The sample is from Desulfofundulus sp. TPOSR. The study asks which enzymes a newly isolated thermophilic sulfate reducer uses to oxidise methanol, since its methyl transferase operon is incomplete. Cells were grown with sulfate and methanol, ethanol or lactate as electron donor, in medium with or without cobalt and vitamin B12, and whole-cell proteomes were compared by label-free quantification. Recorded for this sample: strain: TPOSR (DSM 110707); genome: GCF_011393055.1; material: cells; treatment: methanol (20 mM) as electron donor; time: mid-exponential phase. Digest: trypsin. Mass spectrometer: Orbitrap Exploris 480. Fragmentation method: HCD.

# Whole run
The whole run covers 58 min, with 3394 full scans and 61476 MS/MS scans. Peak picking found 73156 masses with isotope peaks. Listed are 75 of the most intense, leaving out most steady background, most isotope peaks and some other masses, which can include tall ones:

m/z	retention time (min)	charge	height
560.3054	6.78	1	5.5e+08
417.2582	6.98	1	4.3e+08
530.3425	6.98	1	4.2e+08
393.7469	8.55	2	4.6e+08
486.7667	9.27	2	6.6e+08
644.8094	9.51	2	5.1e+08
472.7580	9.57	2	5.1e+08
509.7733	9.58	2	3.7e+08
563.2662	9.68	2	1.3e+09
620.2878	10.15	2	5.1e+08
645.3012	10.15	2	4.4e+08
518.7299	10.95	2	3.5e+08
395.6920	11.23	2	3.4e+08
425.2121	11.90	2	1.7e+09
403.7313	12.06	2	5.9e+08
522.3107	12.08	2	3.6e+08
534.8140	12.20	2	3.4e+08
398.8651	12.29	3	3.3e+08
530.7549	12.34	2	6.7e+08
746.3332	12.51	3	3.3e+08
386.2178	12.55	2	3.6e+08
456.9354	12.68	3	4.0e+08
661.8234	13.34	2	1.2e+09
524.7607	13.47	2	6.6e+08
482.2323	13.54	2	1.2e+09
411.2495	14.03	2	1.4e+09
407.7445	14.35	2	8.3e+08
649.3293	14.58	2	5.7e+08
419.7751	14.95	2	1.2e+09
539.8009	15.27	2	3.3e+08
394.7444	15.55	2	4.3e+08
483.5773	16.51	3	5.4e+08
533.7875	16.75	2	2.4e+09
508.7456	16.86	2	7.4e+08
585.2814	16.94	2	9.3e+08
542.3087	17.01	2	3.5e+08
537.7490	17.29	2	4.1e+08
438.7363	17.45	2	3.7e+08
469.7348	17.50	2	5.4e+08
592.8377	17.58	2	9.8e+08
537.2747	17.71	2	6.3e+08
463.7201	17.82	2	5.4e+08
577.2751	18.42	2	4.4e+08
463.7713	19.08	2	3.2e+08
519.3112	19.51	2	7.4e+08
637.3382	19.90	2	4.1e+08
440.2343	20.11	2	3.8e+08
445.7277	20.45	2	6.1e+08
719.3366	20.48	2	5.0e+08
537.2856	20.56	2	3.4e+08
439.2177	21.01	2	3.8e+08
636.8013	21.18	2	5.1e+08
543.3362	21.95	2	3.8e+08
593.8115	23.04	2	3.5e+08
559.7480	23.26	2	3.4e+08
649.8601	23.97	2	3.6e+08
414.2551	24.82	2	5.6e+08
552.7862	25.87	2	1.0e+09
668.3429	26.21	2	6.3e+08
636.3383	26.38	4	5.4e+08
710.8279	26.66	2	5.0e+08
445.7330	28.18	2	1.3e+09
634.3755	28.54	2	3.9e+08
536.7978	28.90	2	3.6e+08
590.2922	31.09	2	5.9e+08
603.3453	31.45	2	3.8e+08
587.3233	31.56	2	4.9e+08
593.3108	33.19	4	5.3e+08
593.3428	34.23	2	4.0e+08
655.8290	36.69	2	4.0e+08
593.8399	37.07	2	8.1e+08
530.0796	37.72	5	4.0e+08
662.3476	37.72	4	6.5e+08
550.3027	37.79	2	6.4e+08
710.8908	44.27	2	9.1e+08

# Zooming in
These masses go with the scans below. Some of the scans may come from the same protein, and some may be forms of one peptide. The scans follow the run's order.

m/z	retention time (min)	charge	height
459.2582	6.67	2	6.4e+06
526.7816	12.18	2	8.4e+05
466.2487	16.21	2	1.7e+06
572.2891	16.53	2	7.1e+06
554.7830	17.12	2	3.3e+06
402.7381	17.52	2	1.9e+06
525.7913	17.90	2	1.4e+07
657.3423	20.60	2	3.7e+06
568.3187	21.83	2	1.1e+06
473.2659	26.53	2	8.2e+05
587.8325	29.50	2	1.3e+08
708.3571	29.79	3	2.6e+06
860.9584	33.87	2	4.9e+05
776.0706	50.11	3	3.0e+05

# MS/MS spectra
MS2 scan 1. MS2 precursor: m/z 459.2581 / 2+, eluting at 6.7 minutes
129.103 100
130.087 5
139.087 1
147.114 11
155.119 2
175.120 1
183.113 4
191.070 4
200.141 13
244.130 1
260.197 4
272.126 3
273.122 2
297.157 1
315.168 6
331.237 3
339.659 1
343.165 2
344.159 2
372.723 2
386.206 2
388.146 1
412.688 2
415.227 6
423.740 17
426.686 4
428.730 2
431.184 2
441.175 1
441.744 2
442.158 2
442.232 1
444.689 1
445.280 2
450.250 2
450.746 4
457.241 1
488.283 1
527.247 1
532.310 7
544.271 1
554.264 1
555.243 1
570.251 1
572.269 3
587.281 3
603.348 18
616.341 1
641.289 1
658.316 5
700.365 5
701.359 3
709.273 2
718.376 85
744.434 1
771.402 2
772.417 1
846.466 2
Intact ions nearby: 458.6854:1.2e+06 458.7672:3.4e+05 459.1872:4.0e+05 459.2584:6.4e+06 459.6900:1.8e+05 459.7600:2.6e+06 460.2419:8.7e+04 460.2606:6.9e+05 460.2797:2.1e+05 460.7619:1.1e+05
Peak labels: y1-H2O at 129.103, y1-NH3 at 130.087, y1 at 147.114, b2-NH3 at 183.113, b2 at 200.141, KD internal at 244.130, y2 at 260.197, ASN internal at 273.122, b3-H2O at 297.157, b3 at 315.168, y3 at 331.237, ASNA internal at 344.159, b4 at 386.206, DASN internal at 388.146, y8-NH3 2+ at 415.227, y8 2+ at 423.740, y4 at 445.280, parent-H2O 2+ at 450.250, parent-NH3 2+ at 450.746, y5 at 532.310, b6-NH3 at 570.251, b6 at 587.281, y6 at 603.348, b7-NH3 at 641.289, b7 at 658.316, y7-H2O at 700.365, y7-NH3 at 701.359, y7 at 718.376, b8 at 771.402, y8 at 846.466
Candidates:
  AKDASNALK (secure, 99%)

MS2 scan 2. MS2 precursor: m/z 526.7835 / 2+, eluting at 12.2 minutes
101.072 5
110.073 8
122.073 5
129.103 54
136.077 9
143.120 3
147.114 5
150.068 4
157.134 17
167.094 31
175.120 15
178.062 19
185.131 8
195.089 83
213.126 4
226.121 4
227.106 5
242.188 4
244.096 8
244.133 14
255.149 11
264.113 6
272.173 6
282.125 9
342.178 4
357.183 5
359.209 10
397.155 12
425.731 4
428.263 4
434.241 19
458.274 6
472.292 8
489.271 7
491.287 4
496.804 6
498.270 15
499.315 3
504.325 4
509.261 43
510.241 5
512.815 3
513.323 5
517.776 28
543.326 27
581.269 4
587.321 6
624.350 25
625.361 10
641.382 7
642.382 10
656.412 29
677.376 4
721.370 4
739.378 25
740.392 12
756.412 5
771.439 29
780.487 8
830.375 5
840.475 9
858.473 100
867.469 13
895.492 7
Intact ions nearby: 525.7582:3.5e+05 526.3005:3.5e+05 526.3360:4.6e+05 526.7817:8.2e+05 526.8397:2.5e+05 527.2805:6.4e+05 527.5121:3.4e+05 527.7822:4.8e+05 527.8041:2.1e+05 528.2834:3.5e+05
Peak labels: immonium H at 110.073, IA-CO internal at 157.134, a2 at 167.094, y1 at 175.120, IA internal at 185.131, b2 at 195.089, y2-NH3 at 255.149, b3-H2O at 264.113, y2 at 272.173, b3 at 282.125, y3-NH3 at 342.178, y3 at 359.209, b4 at 397.155, y4 at 472.292, y9-H2O 2+ at 489.271, y9 2+ at 498.270, b5 at 510.241, parent-H2O 2+ at 517.776, y5 at 543.326, b6 at 581.269, y6 at 656.412, y7 at 771.439, y8 at 858.473
Candidates:
  GHSDIALSPR (secure, 99%)

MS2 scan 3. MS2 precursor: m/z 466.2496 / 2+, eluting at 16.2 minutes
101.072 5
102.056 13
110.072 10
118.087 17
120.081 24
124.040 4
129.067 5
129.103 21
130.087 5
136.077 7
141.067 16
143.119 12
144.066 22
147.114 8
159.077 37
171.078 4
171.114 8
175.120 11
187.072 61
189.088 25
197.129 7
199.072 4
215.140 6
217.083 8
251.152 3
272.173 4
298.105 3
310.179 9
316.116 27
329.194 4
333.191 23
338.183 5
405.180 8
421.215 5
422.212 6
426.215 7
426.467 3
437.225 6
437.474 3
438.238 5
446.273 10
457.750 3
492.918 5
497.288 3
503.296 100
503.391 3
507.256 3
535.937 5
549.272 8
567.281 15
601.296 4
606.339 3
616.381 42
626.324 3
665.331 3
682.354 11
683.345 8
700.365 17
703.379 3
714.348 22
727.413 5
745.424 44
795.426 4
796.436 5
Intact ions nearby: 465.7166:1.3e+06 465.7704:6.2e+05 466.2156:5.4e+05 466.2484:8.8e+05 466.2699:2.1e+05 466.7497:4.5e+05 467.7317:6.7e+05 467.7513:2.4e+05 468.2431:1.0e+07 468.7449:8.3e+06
Peak labels: immonium E at 102.056, IG-CO internal at 143.119, a2 at 159.077, IG internal at 171.114, y1 at 175.120, b2 at 187.072, b3-H2O at 298.105, b3 at 316.116, y3 at 333.191, y4 at 446.273, y5 at 503.296, y6 at 616.381, y7-H2O at 727.413, y7 at 745.424
Candidates:
  GEEIGLGTR (secure, 99%)

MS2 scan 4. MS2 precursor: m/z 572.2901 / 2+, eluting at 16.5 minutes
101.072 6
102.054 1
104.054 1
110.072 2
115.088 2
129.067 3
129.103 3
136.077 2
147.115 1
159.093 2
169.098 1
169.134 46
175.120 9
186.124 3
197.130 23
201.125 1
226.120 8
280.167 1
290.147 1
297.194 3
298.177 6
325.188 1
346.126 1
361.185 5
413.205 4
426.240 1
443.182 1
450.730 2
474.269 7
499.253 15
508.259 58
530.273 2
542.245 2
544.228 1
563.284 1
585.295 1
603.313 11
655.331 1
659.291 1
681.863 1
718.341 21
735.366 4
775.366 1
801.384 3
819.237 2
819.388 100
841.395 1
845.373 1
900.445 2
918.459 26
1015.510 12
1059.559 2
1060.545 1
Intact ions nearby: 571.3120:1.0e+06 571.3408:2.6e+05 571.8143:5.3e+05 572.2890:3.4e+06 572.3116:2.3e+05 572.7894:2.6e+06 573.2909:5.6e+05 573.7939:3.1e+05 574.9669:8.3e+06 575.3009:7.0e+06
Peak labels: a2 at 101.072, immonium E at 102.054, b2 at 129.067, AP internal at 169.098, PV-CO internal at 169.134, y1 at 175.120, PV internal at 197.130, VT internal at 201.125, b3 at 226.120, PVT-H2O internal at 280.167, y2 at 290.147, a4 at 297.194, PVT internal at 298.177, b4 at 325.188, TDE internal at 346.126, y3 at 361.185, PVTD internal at 413.205, b5 at 426.240, y8-H2O 2+ at 450.730, y4 at 474.269, y9-H2O 2+ at 499.253, y9 2+ at 508.259, PVTDE internal at 542.245, parent-H2O 2+ at 563.284, y5 at 603.313, PVTDEI internal at 655.331, y6 at 718.341, y7-H2O at 801.384, y7 at 819.388, y8-H2O at 900.445, y8 at 918.459, y9 at 1015.510
Candidates:
  GAPVTDEIADR (secure, 99%)

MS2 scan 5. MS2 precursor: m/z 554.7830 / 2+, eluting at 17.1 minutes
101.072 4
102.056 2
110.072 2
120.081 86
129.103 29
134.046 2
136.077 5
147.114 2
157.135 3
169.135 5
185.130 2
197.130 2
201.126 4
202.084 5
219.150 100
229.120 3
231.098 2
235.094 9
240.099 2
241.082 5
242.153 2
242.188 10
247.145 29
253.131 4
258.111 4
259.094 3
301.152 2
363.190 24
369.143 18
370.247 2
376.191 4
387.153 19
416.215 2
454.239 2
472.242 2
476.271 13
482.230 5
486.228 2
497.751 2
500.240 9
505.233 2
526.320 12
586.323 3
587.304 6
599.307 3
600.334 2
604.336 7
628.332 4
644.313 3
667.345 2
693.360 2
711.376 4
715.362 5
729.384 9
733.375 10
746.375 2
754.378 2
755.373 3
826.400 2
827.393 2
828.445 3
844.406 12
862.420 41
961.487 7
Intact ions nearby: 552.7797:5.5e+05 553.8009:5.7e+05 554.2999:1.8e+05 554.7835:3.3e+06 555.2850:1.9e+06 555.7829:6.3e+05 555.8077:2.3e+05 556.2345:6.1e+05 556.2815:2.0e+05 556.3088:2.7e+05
Peak labels: immonium Q at 101.072, immonium E at 102.056, immonium F at 120.081, y1 at 134.046, VE-CO internal at 201.126, a2 at 219.150, VE internal at 229.120, EE-CO internal at 231.098, y2 at 235.094, EQ-H2O internal at 240.099, EE-H2O internal at 241.082, QL internal at 242.153, LK internal at 242.188, b2 at 247.145, EQ internal at 258.111, EE internal at 259.094, y3 at 363.190, EEQ-H2O internal at 369.143, QLK internal at 370.247, b3 at 376.191, EEQ internal at 387.153, y8-H2O 2+ at 472.242, y4 at 476.271, EEQL internal at 500.240, b4 at 505.233, y5-H2O at 586.323, y5-NH3 at 587.304, y5 at 604.336, y6-H2O at 715.362, y6 at 733.375, b6 at 746.375, y7-H2O at 844.406, y7 at 862.420, y8 at 961.487
Candidates:
  FVEEQLKTD (secure, 99%)

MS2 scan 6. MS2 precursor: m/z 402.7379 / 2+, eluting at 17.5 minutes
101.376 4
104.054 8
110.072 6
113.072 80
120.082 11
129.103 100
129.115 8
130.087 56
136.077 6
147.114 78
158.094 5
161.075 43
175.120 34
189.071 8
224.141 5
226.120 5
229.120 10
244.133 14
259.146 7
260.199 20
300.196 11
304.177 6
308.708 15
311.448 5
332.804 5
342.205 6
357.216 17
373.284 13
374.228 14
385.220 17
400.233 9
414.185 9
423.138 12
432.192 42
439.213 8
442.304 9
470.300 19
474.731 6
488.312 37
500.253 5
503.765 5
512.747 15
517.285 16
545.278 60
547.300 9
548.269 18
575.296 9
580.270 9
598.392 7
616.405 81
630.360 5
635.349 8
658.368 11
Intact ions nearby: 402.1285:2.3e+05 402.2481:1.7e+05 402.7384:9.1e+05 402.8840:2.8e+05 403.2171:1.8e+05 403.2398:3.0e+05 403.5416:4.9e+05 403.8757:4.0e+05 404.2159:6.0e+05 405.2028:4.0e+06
Peak labels: immonium M at 104.054, y1-H2O at 129.103, y1-NH3 at 130.087, y1 at 147.114, a2 at 161.075, b2 at 189.071, DI internal at 229.120, KD internal at 244.133, y2 at 260.199, y5-NH3 2+ at 300.196, y5 2+ at 308.708, DII internal at 342.205, KDI internal at 357.216, y3 at 373.284, y6 2+ at 374.228, b4-H2O at 414.185, b4 at 432.192, y4-H2O at 470.300, y4 at 488.312, a5 at 517.285, b5 at 545.278, y5-H2O at 598.392, y5 at 616.405, b6 at 658.368
Candidates:
  GMKDIIK (secure, 99%)

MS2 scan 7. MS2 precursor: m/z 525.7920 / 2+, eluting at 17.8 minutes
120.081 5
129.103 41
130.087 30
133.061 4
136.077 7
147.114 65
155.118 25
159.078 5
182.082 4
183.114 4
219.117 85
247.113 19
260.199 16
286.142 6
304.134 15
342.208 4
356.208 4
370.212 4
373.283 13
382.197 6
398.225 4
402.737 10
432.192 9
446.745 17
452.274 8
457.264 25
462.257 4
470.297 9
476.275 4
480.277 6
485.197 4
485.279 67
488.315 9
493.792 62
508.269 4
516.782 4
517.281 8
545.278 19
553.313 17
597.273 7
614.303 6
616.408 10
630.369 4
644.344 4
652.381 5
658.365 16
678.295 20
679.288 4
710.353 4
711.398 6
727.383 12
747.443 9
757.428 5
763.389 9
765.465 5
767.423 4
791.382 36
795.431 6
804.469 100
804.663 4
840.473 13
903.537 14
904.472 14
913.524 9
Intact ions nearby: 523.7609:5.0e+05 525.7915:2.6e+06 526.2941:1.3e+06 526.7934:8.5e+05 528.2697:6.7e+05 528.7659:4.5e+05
Against scan 6, the neutral mass is about 246.11 Da heavier. Recurring here: scan 6's y1, y2, y3, y4 and y5. Moved by the same mass: scan 6's b4 to 678.295 (b6 here), b5 to 791.382 (b7 here), b6 to 904.472 (b8 here).
Peak labels: y1-H2O at 129.103, y1-NH3 at 130.087, y1 at 147.114, b2-CH4SO at 183.114, a2 at 219.117, b2 at 247.113, y2 at 260.199, b3 at 304.134, y3 at 373.283, y7 2+ at 402.737, GMKD internal at 432.192, y8 2+ at 452.274, y4-H2O at 470.297, y4 at 488.315, parent-CH4SO 2+ at 493.792, parent-H2O 2+ at 516.782, parent-NH3 2+ at 517.281, b6-CH4SO at 614.303, y5 at 616.408, b6 at 678.295, b7-CH4SO at 727.383, y6 at 747.443, a7 at 763.389, b7 at 791.382, y7 at 804.469, b8-CH4SO at 840.473, y8 at 903.537, b8 at 904.472
Candidates:
  M[+15.9949]VGMKDIIK (secure, 99%)

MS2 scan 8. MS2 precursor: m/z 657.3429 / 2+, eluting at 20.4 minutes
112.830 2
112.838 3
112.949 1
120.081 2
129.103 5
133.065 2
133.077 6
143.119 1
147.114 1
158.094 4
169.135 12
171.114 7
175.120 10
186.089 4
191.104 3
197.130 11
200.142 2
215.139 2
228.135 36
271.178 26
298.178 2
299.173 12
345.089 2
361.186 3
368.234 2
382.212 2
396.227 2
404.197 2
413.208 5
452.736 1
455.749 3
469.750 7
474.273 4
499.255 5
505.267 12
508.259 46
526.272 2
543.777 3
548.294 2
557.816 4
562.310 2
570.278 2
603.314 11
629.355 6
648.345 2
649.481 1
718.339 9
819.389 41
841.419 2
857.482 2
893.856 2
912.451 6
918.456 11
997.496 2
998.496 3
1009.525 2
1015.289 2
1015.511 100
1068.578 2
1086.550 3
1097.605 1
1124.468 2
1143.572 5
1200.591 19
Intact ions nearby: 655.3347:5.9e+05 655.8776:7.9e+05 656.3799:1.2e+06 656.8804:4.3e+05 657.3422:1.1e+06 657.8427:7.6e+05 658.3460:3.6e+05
Against scan 4, this peptide measures about 170.11 Da heavier. The peaks in common include that scan's y3, y4, y5, y6, y7, y8, y9 and y9 2+. Moved by the same mass: scan 4's b2 to 299.173 (b4 here), b3 to 396.227 (b5 here).
Peak labels: a2 at 143.119, y1-NH3 at 158.094, PV-CO internal at 169.135, b2 at 171.114, y1 at 175.120, GGA internal at 186.089, PV internal at 197.130, a3 at 200.142, b3 at 228.135, a4 at 271.178, PVT internal at 298.178, b4 at 299.173, y3 at 361.186, a5 at 368.234, b5 at 396.227, PVTD internal at 413.208, y4 at 474.273, y9-H2O 2+ at 499.255, y9 2+ at 508.259, y10 2+ at 543.777, y5 at 603.314, y6 at 718.339, y7 at 819.389, y8 at 918.456, y9-H2O at 997.496, y9 at 1015.511, y10 at 1086.550, y11 at 1143.572, y12 at 1200.591
Candidates:
  IGGAPVTDEIADR (secure, 99%)

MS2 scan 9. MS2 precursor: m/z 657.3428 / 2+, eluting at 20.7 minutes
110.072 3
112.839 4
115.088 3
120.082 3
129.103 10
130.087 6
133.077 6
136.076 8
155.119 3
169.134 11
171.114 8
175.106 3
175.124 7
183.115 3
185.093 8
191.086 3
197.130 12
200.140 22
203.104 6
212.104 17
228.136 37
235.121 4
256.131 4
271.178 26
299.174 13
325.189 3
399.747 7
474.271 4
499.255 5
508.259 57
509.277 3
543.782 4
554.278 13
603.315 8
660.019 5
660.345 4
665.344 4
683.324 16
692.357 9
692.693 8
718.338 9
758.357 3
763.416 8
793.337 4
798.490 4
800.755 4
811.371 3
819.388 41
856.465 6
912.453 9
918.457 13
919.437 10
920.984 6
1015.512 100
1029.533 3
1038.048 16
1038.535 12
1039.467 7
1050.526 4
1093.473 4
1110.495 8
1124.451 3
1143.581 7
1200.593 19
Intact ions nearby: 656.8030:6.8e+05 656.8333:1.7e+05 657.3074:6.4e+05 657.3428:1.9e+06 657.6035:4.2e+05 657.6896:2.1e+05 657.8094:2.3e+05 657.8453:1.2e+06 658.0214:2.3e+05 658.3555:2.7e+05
The same precursor as scan 8 and at about the same time. The peaks in common include that scan's y6, y7, y8, y9, y9 2+, y10 2+, y11 and y12.
Peak labels: PV-CO internal at 169.134, b2 at 171.114, PV internal at 197.130, a3 at 200.140, b3 at 228.136, a4 at 271.178, b4 at 299.174, GAPV internal at 325.189, y4 at 474.271, y9-H2O 2+ at 499.255, y9 2+ at 508.259, y10 2+ at 543.782, y5 at 603.315, y6 at 718.338, y7 at 819.388, y8 at 918.457, y9 at 1015.512, y11 at 1143.581, y12 at 1200.593
Candidates:
  IGGAPVTDEIADR (secure, 99%)

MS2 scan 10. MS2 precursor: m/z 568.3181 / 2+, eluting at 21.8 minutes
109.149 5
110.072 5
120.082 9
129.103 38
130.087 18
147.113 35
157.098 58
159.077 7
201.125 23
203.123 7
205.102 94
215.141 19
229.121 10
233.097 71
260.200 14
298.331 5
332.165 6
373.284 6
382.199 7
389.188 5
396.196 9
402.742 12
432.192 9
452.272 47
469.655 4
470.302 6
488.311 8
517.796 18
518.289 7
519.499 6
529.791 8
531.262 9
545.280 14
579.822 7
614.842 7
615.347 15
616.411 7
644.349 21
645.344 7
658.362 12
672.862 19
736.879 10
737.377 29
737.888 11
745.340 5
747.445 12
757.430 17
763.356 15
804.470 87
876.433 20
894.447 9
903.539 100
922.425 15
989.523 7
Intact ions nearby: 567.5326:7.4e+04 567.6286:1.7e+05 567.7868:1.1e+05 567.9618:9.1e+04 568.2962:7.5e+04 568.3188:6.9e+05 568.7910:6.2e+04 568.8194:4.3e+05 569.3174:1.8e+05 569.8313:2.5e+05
Compared with scan 6, the neutral mass is about 331.16 Da heavier. Recurring here: scan 6's y1, y2, y3, y4 and y5. Shifted by that mass: scan 6's b4 to 763.356 (b7 here), b5 to 876.433 (b8 here), b6 to 989.523 (b9 here).
Peak labels: y1-H2O at 129.103, y1-NH3 at 130.087, y1 at 147.113, VG internal at 157.098, DI-CO internal at 201.125, a2 at 205.102, DI internal at 229.121, b2 at 233.097, y2 at 260.200, b3 at 332.165, y3 at 373.284, b4 at 389.188, y7 2+ at 402.742, GMKD internal at 432.192, y8 2+ at 452.272, y4-H2O at 470.302, y4 at 488.311, y9 2+ at 517.796, y5 at 616.411, b7-H2O at 745.340, y6 at 747.445, b7 at 763.356, y7 at 804.470, b8 at 876.433, y8 at 903.539, b9 at 989.523
Candidates:
  TMVGMKDIIK (secure, 99%)

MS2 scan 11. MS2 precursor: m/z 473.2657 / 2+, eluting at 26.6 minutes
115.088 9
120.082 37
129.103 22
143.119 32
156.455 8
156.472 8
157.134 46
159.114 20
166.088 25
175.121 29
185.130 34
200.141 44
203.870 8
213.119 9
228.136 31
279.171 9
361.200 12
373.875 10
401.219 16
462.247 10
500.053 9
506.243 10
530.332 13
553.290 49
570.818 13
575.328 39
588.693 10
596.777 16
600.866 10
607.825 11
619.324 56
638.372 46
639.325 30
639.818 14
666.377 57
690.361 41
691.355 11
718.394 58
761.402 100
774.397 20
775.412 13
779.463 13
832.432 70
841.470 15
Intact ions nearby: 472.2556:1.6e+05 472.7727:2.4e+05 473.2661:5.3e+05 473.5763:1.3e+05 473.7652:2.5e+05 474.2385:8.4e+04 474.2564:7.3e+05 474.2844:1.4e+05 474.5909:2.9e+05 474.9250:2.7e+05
Peak labels: a2 at 157.134, y1 at 175.121, b2 at 185.130, y2 at 361.200, LTW internal at 401.219, y3 at 462.247, y4 at 575.328, y5 at 690.361, y6 at 761.402, y7 at 832.432
Candidates:
  LAADLTWR (secure, 99%)

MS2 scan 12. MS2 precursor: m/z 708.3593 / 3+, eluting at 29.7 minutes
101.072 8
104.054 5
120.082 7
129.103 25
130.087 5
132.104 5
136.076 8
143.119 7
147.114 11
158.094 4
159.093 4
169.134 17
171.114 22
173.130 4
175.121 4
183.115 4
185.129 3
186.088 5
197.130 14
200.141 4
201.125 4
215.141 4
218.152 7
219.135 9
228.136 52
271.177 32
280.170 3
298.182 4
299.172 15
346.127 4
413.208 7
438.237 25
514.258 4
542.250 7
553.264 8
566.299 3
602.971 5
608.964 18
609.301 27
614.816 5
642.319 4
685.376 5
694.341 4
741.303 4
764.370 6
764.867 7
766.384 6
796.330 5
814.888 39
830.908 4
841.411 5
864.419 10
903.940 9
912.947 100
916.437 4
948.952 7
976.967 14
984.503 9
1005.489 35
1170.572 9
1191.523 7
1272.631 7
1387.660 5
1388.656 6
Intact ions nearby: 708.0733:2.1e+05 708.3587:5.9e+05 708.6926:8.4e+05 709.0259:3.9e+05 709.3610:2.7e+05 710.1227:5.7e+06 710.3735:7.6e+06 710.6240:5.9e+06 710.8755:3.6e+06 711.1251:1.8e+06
Against scan 8, this peptide measures about 809.38 Da heavier. Recurring here: scan 8's b2, b3 and b4. Moved by the same mass, divided by the ion's charge: that scan's y1 to 984.503 (y9 here), y3 to 1170.572 (y11 here), y9 2+ to 912.947 (y17 2+ here).
Peak labels: immonium F at 120.082, y1-H2O at 129.103, y1-NH3 at 130.087, immonium Y at 136.076, a2 at 143.119, y1 at 147.114, PV-CO internal at 169.134, b2 at 171.114, IA internal at 185.129, GGA internal at 186.088, PV internal at 197.130, a3 at 200.141, y2-NH3 at 201.125, y2 at 218.152, b3 at 228.136, a4 at 271.177, b4 at 299.172, TDE internal at 346.127, PVTD internal at 413.208, y4 at 438.237, PVTDE internal at 542.250, y5 at 553.264, y12 2+ at 642.319, y14 2+ at 764.370, y14 2+ M+1 at 764.867, y15 2+ at 814.888, y16 2+ at 864.419, y17-H2O 2+ at 903.940, y17 2+ at 912.947, y19 2+ at 976.967, y9 at 984.503, y20 2+ at 1005.489, y11 at 1170.572
Candidates:
  IGGAPVTDEIADRFGADGYAK (secure, 99%)

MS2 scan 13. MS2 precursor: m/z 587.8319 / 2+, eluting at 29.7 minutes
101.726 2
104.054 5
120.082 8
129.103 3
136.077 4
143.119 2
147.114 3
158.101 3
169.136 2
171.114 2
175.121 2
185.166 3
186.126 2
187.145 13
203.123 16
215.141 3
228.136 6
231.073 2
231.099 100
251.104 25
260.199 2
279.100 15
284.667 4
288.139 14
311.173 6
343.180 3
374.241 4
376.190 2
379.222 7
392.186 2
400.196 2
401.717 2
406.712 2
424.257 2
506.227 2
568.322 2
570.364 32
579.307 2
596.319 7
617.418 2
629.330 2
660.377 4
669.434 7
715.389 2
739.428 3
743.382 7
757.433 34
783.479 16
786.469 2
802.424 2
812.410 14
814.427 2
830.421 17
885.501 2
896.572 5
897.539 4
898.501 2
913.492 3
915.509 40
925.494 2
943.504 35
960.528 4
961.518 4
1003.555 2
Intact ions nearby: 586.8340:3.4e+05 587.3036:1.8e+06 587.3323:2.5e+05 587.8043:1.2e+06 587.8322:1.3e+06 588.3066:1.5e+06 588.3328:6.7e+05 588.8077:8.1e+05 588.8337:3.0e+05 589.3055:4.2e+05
Peak labels: y1-H2O at 129.103, immonium Y at 136.077, y1 at 147.114, a2 at 251.104, y2 at 260.199, b2 at 279.100, NVP internal at 311.173, y3 at 374.241, b3 at 392.186, INVP internal at 424.257, b4 at 506.227, y5 at 570.364, y6 at 669.434, y7 at 783.479, y8 at 896.572
Candidates:
  DYINVPVNLK (secure, 99%)

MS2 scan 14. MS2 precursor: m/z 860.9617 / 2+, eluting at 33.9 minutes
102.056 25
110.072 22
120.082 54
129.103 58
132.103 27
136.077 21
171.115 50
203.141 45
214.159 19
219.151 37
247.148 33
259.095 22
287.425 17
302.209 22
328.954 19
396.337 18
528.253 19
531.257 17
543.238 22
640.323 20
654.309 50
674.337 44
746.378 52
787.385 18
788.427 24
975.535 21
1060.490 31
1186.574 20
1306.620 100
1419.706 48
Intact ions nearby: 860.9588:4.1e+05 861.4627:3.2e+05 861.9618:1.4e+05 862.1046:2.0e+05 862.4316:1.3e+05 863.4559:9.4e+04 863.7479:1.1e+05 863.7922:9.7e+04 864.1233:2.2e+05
Compared with scan 5, the neutral mass is about 612.36 Da heavier. Shared peaks include scan 5's b2 and b6. Moved by the same mass: that scan's y3 to 975.535 (y9 here).
Peak labels: immonium E at 102.056, immonium F at 120.082, y1 at 132.103, VA internal at 171.115, y2 at 203.141, a2 at 219.151, b2 at 247.148, EE internal at 259.095, y3 at 302.209, b6 at 746.378, y9 at 975.535, b11 at 1306.620, b12 at 1419.706
Candidates:
  FVEEQLKTDSEIVAL (probable, 90%)

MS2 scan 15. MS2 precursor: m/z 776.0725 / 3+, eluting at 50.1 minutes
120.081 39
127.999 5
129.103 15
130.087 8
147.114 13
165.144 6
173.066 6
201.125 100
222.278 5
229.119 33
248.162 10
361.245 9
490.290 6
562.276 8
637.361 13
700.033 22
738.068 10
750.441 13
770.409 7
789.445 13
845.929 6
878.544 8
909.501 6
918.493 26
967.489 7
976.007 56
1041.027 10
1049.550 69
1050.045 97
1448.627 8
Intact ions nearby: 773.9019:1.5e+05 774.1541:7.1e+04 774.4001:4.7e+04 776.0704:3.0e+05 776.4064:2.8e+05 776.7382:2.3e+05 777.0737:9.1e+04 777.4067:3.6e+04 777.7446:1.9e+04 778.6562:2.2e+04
Peak labels: immonium F at 120.081, y1-H2O at 129.103, y1-NH3 at 130.087, y1 at 147.114, a2 at 201.125, b2 at 229.119, y2 at 248.162, y3 at 361.245, y4 at 490.290, y5 at 637.361, y17 3+ at 700.033, y6 at 750.441, y13 2+ at 789.445, y7 at 878.544, y15-H2O 2+ at 909.501, y15 2+ at 918.493, y16-NH3 2+ at 967.489, y16 2+ at 976.007, y17-NH3 2+ at 1041.027, y17 2+ at 1049.550, y17 2+ M+1 at 1050.045
Candidates:
  DLFDEETRAELEKIFELTK (secure, 99%)

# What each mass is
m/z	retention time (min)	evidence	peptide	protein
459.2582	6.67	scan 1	AKDASNALK	Cobalamin-binding protein (A0A6N7IU40)
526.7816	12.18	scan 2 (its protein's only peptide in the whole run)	GHSDIALSPR	cobC (rests on one peptide)
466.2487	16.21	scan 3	GEEIGLGTR	Ferredoxin (A0A1M6I7X9)
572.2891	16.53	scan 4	GAPVTDEIADR	Cobalamin-binding protein (A0A6N7IU40)
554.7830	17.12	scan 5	FVEEQLKTD	Cobalamin-binding protein (A0A6N7IU40)
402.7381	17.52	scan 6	GMKDIIK	Cobalamin-binding protein (A0A6N7IU40)
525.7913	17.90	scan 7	M[+15.9949]VGMKDIIK	Cobalamin-binding protein (A0A6N7IU40)
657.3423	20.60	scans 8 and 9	IGGAPVTDEIADR	Cobalamin-binding protein (A0A6N7IU40)
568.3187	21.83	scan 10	TMVGMKDIIK	Cobalamin-binding protein (A0A6N7IU40)
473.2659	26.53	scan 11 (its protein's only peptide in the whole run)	LAADLTWR	Outer membrane efflux protein (A0A1M6HZX0) (rests on one peptide)
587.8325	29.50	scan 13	DYINVPVNLK	Ferredoxin (A0A1M6I7X9)
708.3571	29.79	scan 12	IGGAPVTDEIADRFGADGYAK	Cobalamin-binding protein (A0A6N7IU40)
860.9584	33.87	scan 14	FVEEQLKTDSEIVAL	Cobalamin-binding protein (A0A6N7IU40)
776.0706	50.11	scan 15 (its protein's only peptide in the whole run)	DLFDEETRAELEKIFELTK	BFN domain-containing protein (A0A1M6BC81) (rests on one peptide)

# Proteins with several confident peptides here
- Scans 1, 4, 5, 6, 7, 8, 9, 10, 12 and 14: 9 peptides of Cobalamin-binding protein (GFC01_15175, A0A6N7IU40, Desulfofundulus thermobenzoicus). These scans cover residues 139-153, 160-169 and 182-209 of its 221 residues.
- Scans 3 and 13: 2 peptides of Ferredoxin (SAMN02745219_02238, A0A1M6I7X9, Desulfofundulus thermosubterraneus). These scans cover residues 122-131 and 353-361 of its 368 residues.